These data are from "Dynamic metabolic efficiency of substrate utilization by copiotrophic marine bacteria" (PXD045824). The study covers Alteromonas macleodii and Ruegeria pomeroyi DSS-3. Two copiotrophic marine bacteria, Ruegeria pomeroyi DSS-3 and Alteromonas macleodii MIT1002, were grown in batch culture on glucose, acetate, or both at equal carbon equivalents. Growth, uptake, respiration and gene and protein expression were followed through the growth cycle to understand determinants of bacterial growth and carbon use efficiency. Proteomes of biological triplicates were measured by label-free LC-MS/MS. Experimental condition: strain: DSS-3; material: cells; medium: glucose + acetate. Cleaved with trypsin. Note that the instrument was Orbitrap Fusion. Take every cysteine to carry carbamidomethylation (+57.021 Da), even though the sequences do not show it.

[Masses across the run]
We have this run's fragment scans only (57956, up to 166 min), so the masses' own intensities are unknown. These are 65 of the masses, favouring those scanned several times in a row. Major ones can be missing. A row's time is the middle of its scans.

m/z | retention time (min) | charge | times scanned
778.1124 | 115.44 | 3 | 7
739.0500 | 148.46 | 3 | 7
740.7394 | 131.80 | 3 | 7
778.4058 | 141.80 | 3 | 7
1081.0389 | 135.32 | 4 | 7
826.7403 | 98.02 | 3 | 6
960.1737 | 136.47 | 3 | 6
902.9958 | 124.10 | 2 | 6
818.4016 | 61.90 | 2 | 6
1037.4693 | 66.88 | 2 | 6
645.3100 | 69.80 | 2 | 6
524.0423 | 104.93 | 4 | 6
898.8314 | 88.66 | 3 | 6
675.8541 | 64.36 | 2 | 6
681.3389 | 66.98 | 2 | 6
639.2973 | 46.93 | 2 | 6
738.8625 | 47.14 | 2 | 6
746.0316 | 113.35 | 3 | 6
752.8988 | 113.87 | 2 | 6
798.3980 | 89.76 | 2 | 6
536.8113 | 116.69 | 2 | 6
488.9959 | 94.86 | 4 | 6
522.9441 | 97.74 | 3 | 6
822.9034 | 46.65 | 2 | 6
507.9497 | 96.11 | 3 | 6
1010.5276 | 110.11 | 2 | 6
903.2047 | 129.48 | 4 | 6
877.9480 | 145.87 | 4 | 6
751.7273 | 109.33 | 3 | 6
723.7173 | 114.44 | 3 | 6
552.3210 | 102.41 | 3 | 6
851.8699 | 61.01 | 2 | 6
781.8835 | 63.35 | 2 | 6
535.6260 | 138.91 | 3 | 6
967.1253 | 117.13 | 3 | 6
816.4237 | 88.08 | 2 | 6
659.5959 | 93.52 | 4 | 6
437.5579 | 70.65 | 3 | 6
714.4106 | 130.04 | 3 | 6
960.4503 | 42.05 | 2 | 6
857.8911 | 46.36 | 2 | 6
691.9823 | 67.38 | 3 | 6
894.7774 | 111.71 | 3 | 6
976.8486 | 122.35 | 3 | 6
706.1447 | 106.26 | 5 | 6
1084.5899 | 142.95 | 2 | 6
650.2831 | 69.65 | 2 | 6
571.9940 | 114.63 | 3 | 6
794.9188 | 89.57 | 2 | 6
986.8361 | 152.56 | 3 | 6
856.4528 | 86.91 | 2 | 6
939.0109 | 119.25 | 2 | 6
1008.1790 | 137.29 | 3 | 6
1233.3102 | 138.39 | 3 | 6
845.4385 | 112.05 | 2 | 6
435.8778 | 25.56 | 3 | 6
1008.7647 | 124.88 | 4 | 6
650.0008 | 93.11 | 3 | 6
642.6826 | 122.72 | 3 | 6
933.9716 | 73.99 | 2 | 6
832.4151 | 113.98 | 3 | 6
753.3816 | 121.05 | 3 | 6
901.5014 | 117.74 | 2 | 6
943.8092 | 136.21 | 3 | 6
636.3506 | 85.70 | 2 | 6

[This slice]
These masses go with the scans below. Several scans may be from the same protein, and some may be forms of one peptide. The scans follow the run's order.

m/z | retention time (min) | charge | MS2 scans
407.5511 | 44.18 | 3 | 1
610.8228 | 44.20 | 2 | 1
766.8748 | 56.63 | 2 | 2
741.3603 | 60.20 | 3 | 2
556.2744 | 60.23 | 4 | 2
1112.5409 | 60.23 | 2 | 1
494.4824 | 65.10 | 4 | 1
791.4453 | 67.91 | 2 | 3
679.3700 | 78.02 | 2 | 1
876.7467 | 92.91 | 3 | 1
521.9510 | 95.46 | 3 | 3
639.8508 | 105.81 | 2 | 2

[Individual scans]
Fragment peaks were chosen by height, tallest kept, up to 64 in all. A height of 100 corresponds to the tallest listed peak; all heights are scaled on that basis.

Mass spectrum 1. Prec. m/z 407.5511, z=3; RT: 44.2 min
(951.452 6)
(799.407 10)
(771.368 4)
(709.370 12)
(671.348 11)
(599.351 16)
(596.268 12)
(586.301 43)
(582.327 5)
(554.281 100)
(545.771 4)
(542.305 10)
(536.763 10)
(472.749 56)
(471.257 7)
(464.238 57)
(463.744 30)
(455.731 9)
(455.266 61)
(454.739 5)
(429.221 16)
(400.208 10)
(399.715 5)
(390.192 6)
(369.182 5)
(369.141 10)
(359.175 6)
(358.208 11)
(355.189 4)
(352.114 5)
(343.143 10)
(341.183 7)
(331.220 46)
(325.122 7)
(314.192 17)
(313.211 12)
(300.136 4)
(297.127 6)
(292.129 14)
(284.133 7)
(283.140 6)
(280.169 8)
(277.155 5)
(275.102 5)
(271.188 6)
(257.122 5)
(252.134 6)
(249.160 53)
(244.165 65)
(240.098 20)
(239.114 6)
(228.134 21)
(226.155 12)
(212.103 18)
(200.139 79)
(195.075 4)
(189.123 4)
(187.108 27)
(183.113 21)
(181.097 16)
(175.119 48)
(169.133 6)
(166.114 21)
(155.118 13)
Candidate: LYQQELDRR
Chance of being right: 0.99
Alternative assignments: n/a
From: Peptide chain release factor 2 (prfB, Q5LQA8)
Peak assignments:
- 166.11: y2(2+)
- 175.12: y1
- 249.16: a2
- 257.12: int. QQ
- 277.16: b2
- 280.17: y4(2+)
- 292.13: int. YQ
- 313.21: y2-18
- 314.19: y2-17
- 331.22: y2
- 399.72: y6-18(2+)
- 400.21: y6-17(2+)
- 429.22: y3-17
- 463.74: y7-18(2+)
- 464.24: y7-17(2+)
- 472.75: y7(2+)
- 542.31: y4-17
- 545.77: y8-17(2+)
- 554.28: y8(2+)
- 671.35: y5-17
- 799.41: y6-17

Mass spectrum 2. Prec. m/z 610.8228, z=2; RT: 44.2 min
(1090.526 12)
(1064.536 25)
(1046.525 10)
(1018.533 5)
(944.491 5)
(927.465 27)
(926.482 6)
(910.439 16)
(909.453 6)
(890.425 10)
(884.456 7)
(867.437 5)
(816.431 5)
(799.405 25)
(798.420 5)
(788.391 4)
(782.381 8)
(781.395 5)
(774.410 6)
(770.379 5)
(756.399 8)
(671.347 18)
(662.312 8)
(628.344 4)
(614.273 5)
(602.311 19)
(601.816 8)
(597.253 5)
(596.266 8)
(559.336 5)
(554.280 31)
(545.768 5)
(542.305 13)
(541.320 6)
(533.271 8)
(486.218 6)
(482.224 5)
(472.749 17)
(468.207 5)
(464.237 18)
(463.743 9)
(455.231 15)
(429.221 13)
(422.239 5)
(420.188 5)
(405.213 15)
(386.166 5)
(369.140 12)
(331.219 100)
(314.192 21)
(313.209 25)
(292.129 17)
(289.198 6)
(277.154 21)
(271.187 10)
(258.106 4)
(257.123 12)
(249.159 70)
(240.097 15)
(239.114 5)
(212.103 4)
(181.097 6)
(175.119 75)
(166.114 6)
The same neutral mass as scan 1, at another charge and at about the same time. Shared peaks include that scan's b2, y1, y2, y7(2+) and y8(2+).
Candidate: LYQQELDRR
Chance of being right: 0.99
Alternative assignments: n/a
From: Peptide chain release factor 2 (prfB, Q5LQA8)
Peak assignments:
- 175.12: y1
- 240.10: int. QE-18
- 249.16: a2
- 257.12: int. QQ
- 258.11: int. QE
- 277.15: b2
- 292.13: int. YQ
- 313.21: y2-18
- 314.19: y2-17
- 331.22: y2
- 386.17: int. QQE
- 405.21: b3
- 420.19: int. YQQ
- 429.22: y3-17
- 463.74: y7-18(2+)
- 464.24: y7-17(2+)
- 472.75: y7(2+)
- 486.22: int. QELD
- 533.27: b4
- 541.32: y4-18
- 542.31: y4-17
- 545.77: y8-17(2+)
- 554.28: y8(2+)
- 559.34: y4
- 601.82: p-18(2+)
- 602.31: p-17(2+)
- 662.31: b5
- 671.35: y5-17
- 798.42: y6-18
- 799.41: y6-17
- 816.43: y6
- 890.43: b7
- 926.48: y7-18
- 927.47: y7-17
- 944.49: y7
- 1018.53: a8
- 1046.53: b8
- 1090.53: y8-17

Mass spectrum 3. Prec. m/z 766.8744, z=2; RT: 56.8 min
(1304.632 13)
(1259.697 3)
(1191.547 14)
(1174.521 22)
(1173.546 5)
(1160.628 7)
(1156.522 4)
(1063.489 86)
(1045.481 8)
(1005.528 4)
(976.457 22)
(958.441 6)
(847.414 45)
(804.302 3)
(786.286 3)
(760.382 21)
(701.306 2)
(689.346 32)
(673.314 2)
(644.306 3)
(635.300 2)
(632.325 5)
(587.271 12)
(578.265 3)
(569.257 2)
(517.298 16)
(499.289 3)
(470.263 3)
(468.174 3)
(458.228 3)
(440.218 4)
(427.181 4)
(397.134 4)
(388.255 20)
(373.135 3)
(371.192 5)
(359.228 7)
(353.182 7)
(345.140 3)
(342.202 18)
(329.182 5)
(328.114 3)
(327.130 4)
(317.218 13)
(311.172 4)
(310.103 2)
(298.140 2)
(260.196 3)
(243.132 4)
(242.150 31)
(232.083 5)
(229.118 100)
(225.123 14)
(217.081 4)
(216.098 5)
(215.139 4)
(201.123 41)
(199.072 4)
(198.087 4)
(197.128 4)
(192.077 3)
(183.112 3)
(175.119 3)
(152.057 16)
Candidate: VELQSESAGDEAGIK
Chance of being right: 0.99
Alternative assignments: n/a
From: Peptide chain release factor 2 (prfB, Q5LQA8)
Peak assignments:
- 198.09: int. QS-18
- 199.07: int. SE-18
- 201.12: a2
- 215.14: int. EL-28
- 216.10: int. QS
- 217.08: int. SE
- 225.12: int. EL-18
- 229.12: b2
- 242.15: int. LQ
- 243.13: int. EL
- 260.20: y2
- 311.17: int. LQS-18
- 317.22: y3
- 327.13: int. QSE-18
- 329.18: int. LQS
- 342.20: b3
- 345.14: int. QSE
- 353.18: int. ELQ-18
- 371.19: int. ELQ
- 373.14: int. AGDE
- 388.26: y4
- 470.26: b4
- 499.29: y5-18
- 517.30: y5
- 587.27: y12-18(2+)
- 632.33: y6
- 644.31: y13-17(2+)
- 689.35: y7
- 760.38: y8
- 847.41: y9
- 958.44: y10-18
- 976.46: y10
- 1045.48: y11-18
- 1063.49: y11
- 1173.55: y12-18
- 1174.52: y12-17
- 1191.55: y12
- 1304.63: y13

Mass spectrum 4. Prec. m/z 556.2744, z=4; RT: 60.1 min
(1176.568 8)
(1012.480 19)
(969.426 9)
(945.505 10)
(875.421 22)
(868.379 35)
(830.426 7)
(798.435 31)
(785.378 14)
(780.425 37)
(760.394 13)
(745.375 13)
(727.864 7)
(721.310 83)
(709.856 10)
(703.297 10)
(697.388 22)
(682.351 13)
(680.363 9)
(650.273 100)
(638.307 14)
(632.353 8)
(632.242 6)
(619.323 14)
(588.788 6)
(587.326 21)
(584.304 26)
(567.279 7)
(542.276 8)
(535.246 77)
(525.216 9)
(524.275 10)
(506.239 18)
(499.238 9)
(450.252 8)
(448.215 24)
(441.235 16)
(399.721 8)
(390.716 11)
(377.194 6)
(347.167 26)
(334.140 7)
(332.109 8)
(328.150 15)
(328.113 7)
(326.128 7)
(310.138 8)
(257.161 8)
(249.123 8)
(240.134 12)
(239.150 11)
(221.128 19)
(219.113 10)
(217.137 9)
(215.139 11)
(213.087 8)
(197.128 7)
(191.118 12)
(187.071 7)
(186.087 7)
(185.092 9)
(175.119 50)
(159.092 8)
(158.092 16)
Candidate: NAEINAAHEAKGDAGWGNQIR
Chance of being right: 0.60
Alternative assignments: n/a
From: Peptide chain release factor 2 (prfB, Q5LQA8), if the peptide is right
Peak assignments:
- 158.09: a2
- 159.09: Imm-W
- 175.12: y1
- 186.09: b2
- 587.33: y5
- 830.43: y7

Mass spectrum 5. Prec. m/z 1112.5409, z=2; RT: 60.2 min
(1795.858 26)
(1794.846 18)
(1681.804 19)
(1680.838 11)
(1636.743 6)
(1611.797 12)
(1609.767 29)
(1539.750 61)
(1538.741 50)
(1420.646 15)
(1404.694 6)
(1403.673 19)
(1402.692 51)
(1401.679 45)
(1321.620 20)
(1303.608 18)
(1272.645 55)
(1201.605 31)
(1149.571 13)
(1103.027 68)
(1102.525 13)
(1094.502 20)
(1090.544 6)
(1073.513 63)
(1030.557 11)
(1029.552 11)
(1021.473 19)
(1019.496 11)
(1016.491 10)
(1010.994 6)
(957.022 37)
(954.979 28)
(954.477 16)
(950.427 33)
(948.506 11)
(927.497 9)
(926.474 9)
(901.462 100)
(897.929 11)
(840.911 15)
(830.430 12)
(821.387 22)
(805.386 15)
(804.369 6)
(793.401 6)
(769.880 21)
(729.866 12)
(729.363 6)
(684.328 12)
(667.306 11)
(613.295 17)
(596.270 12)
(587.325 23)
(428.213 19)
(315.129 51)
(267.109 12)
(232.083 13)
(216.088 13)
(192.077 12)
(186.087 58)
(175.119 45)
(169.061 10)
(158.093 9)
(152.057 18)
Candidate: NAEINAAHEAKGDAGWGNQIR as its M+2 isotope
Chance of being right: 0.99
Alternative assignments: n/a
From: Peptide chain release factor 2 (prfB, Q5LQA8)
Peak assignments:
- 158.09: a2
- 169.06: b2-17
- 175.12: y1
- 186.09: b2
- 267.11: int. HE
- 315.13: b3
- 428.21: b4
- 587.33: y5
- 596.27: b6-17
- 613.30: b6
- 667.31: b7-17
- 684.33: b7
- 769.88: y14(2+)
- 804.37: b8-17
- 805.39: y15(2+)
- 821.39: b8
- 830.43: y7
- 840.91: y16(2+)
- 897.93: y17(2+)
- 901.46: y8
- 950.43: b9
- 954.48: y18(2+)
- 954.98: y18(2+)+i
- 1016.49: y9
- 1021.47: b10
- 1073.51: y10
- 1102.53: p-18(2+)
- 1103.03: p-17(2+)
- 1149.57: b11
- 1201.61: y11
- 1272.65: y12
- 1303.61: b13-18
- 1321.62: b13
- 1401.68: y13
- 1402.69: y13+i
- 1538.74: y14
- 1539.75: y14+i
- 1609.77: y15
- 1680.84: y16
- 1794.85: y17
- 1795.86: y17+i

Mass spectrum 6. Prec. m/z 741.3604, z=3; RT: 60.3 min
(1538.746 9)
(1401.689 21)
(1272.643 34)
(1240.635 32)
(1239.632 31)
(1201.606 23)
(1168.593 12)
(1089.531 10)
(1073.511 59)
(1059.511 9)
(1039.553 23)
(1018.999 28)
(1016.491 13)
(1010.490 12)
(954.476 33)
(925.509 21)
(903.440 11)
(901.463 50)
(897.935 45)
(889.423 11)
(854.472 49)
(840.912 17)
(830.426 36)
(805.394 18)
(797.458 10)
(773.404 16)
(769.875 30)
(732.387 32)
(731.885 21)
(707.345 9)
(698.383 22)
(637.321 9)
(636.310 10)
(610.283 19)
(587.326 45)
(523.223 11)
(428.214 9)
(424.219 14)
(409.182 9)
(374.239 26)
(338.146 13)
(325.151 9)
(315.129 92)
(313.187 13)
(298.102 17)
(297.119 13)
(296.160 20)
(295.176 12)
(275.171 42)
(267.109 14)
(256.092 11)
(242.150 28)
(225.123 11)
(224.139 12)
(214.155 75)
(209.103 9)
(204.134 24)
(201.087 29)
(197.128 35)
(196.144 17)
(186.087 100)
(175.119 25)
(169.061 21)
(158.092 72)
Candidate: NAEINAAHEAKGDAGWGNQIR
Chance of being right: 0.99
Alternative assignments: n/a
From: Peptide chain release factor 2 (prfB, Q5LQA8)
Peak assignments:
- 158.09: a2
- 169.06: b2-17
- 175.12: y1
- 186.09: b2
- 201.09: int. AE
- 209.10: int. AH
- 214.16: int. QI-28
- 242.15: int. QI
- 267.11: int. HE
- 297.12: b3-18
- 298.10: b3-17
- 315.13: b3
- 338.15: int. AHE
- 409.18: int. AAHE
- 428.21: b4
- 587.33: y5
- 769.88: y14(2+)
- 773.40: y6
- 805.39: y15(2+)
- 830.43: y7
- 840.91: y16(2+)
- 889.42: y17-17(2+)
- 897.94: y17(2+)
- 901.46: y8
- 954.48: y18(2+)
- 1010.49: y19-17(2+)
- 1016.49: y9
- 1019.00: y19(2+)
- 1073.51: y10
- 1201.61: y11
- 1272.64: y12
- 1401.69: y13
- 1538.75: y14

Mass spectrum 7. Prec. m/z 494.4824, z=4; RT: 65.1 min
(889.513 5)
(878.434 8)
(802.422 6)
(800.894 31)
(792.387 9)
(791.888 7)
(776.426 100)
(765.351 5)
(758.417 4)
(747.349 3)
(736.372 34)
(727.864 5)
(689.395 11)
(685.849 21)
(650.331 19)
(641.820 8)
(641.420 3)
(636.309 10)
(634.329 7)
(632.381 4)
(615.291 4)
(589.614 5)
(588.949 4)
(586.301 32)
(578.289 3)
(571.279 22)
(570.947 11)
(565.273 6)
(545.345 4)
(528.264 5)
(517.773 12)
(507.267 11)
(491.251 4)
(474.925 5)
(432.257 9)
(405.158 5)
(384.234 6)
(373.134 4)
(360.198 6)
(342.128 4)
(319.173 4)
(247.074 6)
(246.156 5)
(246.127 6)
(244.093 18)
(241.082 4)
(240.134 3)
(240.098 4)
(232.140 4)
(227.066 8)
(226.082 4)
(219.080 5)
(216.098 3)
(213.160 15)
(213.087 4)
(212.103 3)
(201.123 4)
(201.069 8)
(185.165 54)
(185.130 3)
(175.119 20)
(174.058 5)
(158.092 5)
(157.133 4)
Candidate: MDQETAQHRLEEFNAR
Chance of being right: 0.99
Alternative assignments: n/a
From: Peptide chain release factor 2 (prfB, Q5LQA8)
Peak assignments:
- 158.09: y1-17
- 175.12: y1
- 216.10: int. DQ-28
- 219.08: a2
- 244.09: int. DQ
- 246.16: y2
- 247.07: b2
- 360.20: y3
- 373.13: int. DQE
- 491.25: y12(3+)
- 507.27: y4
- 517.77: y8(2+)
- 586.30: y9(2+)
- 615.29: y15(3+)
- 636.31: y5
- 641.82: y10-17(2+)
- 650.33: y10(2+)
- 685.85: y11(2+)
- 727.86: y12-17(2+)
- 736.37: y12(2+)
- 765.35: y6
- 791.89: y13-18(2+)
- 792.39: y13-17(2+)
- 800.89: y13(2+)
- 878.43: y7
Looks chimeric with: VISGSILSGR (2+, m/z 494.79): b2 213.16, y2 232.14, y3 319.17, y4 432.26, y7 689.40, y8 776.43, y9 889.51

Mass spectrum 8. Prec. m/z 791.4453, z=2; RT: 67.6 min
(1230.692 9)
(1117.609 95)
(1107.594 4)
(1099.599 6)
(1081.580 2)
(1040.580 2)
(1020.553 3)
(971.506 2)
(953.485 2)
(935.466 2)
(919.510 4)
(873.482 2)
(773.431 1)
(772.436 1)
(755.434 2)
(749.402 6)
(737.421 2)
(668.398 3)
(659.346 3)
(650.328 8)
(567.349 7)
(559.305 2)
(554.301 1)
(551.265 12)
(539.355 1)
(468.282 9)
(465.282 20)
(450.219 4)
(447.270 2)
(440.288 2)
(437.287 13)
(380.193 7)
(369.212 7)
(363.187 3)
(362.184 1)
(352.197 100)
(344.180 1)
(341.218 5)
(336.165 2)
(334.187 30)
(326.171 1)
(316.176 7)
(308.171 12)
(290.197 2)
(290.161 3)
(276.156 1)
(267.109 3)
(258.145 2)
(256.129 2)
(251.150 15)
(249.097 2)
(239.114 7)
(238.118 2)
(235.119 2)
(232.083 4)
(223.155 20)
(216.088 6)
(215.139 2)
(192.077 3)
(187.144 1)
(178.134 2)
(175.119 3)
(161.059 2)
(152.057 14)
Candidate: ITHIPTGIVVTSSEK
Chance of being right: 0.99
Alternative assignments: n/a
From: Peptide chain release factor 2 (prfB, Q5LQA8)
Peak assignments:
- 187.14: a2
- 215.14: b2
- 223.16: int. HI-28
- 238.12: int. PTG-18
- 239.11: int. TH
- 251.15: int. HI
- 256.13: int. PTG
- 258.15: y2-18
- 276.16: y2
- 334.19: b3-18
- 352.20: b3
- 363.19: y3
- 369.21: int. IPTG
- 437.29: a4
- 447.27: b4-18
- 450.22: y4
- 465.28: b4
- 468.28: int. PTGIV
- 551.27: y5
- 559.31: y11(2+)
- 567.35: int. PTGIVV
- 749.40: y7
- 919.51: y9
- 1020.55: y10
- 1099.60: y11-18
- 1117.61: y11
- 1230.69: y12
Looks chimeric with: ELTMPHTIPSAQTR (2+, m/z 791.40): y1 175.12, b3 344.18, y6 659.35, y8 873.48, y10 1107.59

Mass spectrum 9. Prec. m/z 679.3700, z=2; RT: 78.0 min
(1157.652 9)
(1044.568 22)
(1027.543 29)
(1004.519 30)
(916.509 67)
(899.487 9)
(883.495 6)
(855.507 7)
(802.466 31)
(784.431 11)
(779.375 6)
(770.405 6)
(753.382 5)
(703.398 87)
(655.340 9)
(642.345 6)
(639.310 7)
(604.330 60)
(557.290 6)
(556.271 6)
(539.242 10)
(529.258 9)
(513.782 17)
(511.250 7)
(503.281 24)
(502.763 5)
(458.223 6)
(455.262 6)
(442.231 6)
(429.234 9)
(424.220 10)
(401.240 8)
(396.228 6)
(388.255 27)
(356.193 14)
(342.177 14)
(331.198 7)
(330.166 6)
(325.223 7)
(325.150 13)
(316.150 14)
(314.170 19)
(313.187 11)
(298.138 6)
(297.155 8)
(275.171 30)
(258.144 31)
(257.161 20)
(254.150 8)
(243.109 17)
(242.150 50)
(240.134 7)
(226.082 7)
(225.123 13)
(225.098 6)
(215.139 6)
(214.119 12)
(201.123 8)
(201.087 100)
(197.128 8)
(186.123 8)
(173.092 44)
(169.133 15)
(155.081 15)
Candidate: AEIQNVVTDIQK
Chance of being right: 0.99
Alternative assignments: n/a
From: Peptide chain release factor 2 (prfB, Q5LQA8)
Peak assignments:
- 173.09: a2
- 186.12: int. NV-28
- 201.09: b2
- 201.12: int. VT
- 214.12: int. NV
- 242.15: int. IQ
- 243.11: int. QN
- 257.16: y2-18
- 258.14: y2-17
- 275.17: y2
- 298.14: int. VTD-18
- 313.19: int. NVV
- 314.17: b3
- 316.15: int. VTD
- 330.17: int. TDI
- 342.18: int. QNV
- 356.19: int. IQN
- 388.26: y3
- 424.22: b4-18
- 429.23: int. VTDI
- 442.23: b4
- 455.26: int. IQNV
- 458.22: int. TDIQ
- 503.28: y4
- 513.78: y9-18(2+)
- 539.24: b5-17
- 556.27: b5
- 604.33: y5
- 655.34: b6
- 703.40: y6
- 802.47: y7
- 899.49: y8-17
- 916.51: y8
- 1027.54: y9-17
- 1044.57: y9
- 1157.65: y10

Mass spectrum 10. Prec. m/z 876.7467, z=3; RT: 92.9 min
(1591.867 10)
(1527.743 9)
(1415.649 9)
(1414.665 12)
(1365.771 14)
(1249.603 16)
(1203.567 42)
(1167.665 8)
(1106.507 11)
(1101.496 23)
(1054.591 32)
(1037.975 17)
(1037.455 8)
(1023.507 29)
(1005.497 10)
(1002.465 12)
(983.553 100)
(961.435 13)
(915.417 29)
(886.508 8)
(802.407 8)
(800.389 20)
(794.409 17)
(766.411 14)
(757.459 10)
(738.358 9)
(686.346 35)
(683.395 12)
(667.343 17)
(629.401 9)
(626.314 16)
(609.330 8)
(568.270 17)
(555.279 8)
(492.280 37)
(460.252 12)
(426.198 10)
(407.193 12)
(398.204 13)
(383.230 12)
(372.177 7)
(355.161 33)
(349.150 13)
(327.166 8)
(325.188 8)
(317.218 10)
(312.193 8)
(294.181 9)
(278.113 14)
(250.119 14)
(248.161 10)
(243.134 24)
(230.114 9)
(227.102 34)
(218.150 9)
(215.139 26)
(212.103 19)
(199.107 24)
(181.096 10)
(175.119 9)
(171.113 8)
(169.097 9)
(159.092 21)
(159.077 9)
Candidate: LEEFNARVEDPNLWDNPENAQK
Chance of being right: 0.90
Alternative assignments: n/a
From: Peptide chain release factor 2 (prfB, Q5LQA8)
Peak assignments:
- 159.09: Imm-W
- 215.14: a2
- 243.13: b2
- 325.19: int. PNL
- 372.18: b3
- 460.25: y4
- 686.35: y6
- 800.39: y7
- 915.42: y8
- 1101.50: y9
- 1203.57: b10
- 1414.67: b12
- 1527.74: b13

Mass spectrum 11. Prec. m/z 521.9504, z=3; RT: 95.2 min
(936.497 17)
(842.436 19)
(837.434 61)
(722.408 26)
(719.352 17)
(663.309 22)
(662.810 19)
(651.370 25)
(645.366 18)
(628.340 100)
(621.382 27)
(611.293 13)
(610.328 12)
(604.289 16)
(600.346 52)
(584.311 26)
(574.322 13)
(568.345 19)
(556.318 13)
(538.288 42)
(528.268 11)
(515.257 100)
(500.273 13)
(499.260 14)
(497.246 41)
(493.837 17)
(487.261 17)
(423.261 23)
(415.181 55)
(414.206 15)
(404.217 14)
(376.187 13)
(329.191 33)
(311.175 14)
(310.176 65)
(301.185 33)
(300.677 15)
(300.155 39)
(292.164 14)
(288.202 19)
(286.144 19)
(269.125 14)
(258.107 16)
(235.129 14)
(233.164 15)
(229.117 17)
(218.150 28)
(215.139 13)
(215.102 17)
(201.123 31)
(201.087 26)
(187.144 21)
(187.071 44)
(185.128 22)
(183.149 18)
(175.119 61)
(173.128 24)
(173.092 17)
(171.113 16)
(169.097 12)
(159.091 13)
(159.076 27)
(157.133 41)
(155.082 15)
Candidate: ERQTLVDALDIYK
Chance of being right: 0.99
Alternative assignments: n/a
From: Peptide chain release factor 2 (prfB, Q5LQA8)
Peak assignments:
- 269.13: b2-17
- 292.16: y2-18
- 300.16: int. DAL
- 310.18: y2
- 414.21: b3
- 415.18: int. DALD
- 423.26: y3
- 487.26: a4
- 497.25: b4-18
- 515.26: b4
- 538.29: y4
- 600.35: a5
- 610.33: b5-18
- 628.34: b5
- 651.37: y5
- 722.41: y6
- 837.43: y7
- 842.44: b7
- 936.50: y8

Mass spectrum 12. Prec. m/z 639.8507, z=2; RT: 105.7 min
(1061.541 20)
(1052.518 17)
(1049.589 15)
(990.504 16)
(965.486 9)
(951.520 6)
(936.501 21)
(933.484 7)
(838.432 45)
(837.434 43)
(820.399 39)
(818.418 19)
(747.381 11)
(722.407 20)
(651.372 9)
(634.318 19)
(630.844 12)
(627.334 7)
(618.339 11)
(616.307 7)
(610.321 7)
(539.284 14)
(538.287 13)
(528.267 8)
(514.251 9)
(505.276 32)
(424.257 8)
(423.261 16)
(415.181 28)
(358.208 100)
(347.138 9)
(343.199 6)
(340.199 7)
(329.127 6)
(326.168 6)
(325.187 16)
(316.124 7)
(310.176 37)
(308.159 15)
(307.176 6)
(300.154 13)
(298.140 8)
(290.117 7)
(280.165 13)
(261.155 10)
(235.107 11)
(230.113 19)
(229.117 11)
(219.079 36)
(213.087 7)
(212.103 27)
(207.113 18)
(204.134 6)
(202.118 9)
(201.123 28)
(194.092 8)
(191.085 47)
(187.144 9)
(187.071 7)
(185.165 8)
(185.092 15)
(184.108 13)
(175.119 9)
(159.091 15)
Against scan 11, the neutral mass is about 285.14 Da lighter. Shared peaks include that scan's y2, y3, y4, y5, y6, y7 and y8. Shifted by that mass: that scan's b4 to 230.11 (b2 here), b5 to 343.20 (b3 here).
Candidate: QTLVDALDIYK
Chance of being right: 0.99
Alternative assignments: n/a
From: Peptide chain release factor 2 (prfB, Q5LQA8)
Peak assignments:
- 202.12: a2
- 212.10: b2-18
- 213.09: b2-17
- 230.11: b2
- 300.15: int. DAL
- 310.18: y2
- 325.19: b3-18
- 326.17: b3-17
- 343.20: b3
- 415.18: int. DALD
- 423.26: y3
- 424.26: b4-18
- 538.29: y4
- 539.28: b5-18
- 610.32: b6-18
- 630.84: p-18(2+)
- 651.37: y5
- 722.41: y6
- 837.43: y7
- 838.43: b8-18
- 936.50: y8
- 951.52: b9-18
- 1049.59: y9
Looks chimeric with: SMAGLWEFPGGK (2+, m/z 640.31): y2 204.13, b2 219.08, y3 261.16, b3 290.12, b4 347.14, y4 358.21, y5 505.28, y6 634.32, y7 820.40, y8 933.48, y9 990.50, y10 1061.54

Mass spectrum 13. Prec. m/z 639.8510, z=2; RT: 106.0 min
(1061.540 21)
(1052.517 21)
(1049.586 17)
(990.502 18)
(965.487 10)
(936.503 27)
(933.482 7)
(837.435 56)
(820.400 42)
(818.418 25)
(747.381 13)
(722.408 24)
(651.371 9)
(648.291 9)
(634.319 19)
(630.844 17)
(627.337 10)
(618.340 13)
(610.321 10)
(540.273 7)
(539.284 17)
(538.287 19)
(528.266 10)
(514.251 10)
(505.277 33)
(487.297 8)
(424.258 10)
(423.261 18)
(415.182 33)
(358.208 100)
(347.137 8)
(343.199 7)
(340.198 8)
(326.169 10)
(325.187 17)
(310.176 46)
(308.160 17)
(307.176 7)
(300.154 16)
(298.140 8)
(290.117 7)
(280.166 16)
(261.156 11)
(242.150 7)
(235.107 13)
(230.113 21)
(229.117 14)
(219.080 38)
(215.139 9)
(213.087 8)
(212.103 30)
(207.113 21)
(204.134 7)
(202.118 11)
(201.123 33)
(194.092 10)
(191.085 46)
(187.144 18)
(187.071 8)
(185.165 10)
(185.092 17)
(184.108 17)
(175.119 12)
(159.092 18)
Same precursor as scan 12 and at about the same time. Shared peaks include that scan's y2, y3, y4, y5, y6, y7, y8 and y9.
Candidate: QTLVDALDIYK
Chance of being right: 0.99
Alternative assignments: n/a
From: Peptide chain release factor 2 (prfB, Q5LQA8)
Peak assignments:
- 202.12: a2
- 212.10: b2-18
- 213.09: b2-17
- 230.11: b2
- 300.15: int. DAL
- 310.18: y2
- 325.19: b3-18
- 326.17: b3-17
- 343.20: b3
- 415.18: int. DALD
- 423.26: y3
- 424.26: b4-18
- 538.29: y4
- 539.28: b5-18
- 610.32: b6-18
- 630.84: p-18(2+)
- 651.37: y5
- 722.41: y6
- 837.44: y7
- 936.50: y8
- 1049.59: y9
Looks chimeric with: SMAGLWEFPGGK (2+, m/z 640.31): y2 204.13, b2 219.08, y3 261.16, b3 290.12, b4 347.14, y4 358.21, y5 505.28, y6 634.32, y7 820.40, y8 933.48, y9 990.50, y10 1061.54

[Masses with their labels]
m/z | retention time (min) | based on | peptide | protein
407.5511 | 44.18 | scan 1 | LYQQELDRR | prfB
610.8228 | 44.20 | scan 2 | LYQQELDRR | prfB
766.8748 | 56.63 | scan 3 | VELQSESAGDEAGIK | prfB
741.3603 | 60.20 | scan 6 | NAEINAAHEAKGDAGWGNQIR | prfB
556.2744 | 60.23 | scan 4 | NAEINAAHEAKGDAGWGNQIR (uncertain) | prfB, if the peptide is right
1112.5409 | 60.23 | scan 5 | NAEINAAHEAKGDAGWGNQIR as its M+2 isotope | prfB
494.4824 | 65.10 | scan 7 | MDQETAQHRLEEFNAR | prfB
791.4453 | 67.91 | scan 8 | ITHIPTGIVVTSSEK | prfB
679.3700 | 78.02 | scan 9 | AEIQNVVTDIQK | prfB
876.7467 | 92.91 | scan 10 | LEEFNARVEDPNLWDNPENAQK | prfB
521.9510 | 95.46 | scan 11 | ERQTLVDALDIYK | prfB
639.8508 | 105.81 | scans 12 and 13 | QTLVDALDIYK | prfB

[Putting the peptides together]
- Scans 1, 2, 3, 5, 6, 7, 8, 9, 10, 11, 12 and 13: 9 peptides of Peptide chain release factor 2 (prfB, Q5LQA8). These scans cover residues 3-14, 23-53, 57-69, 161-175, 261-275 and 292-321 of its 375 residues. Scan 4 may belong here too.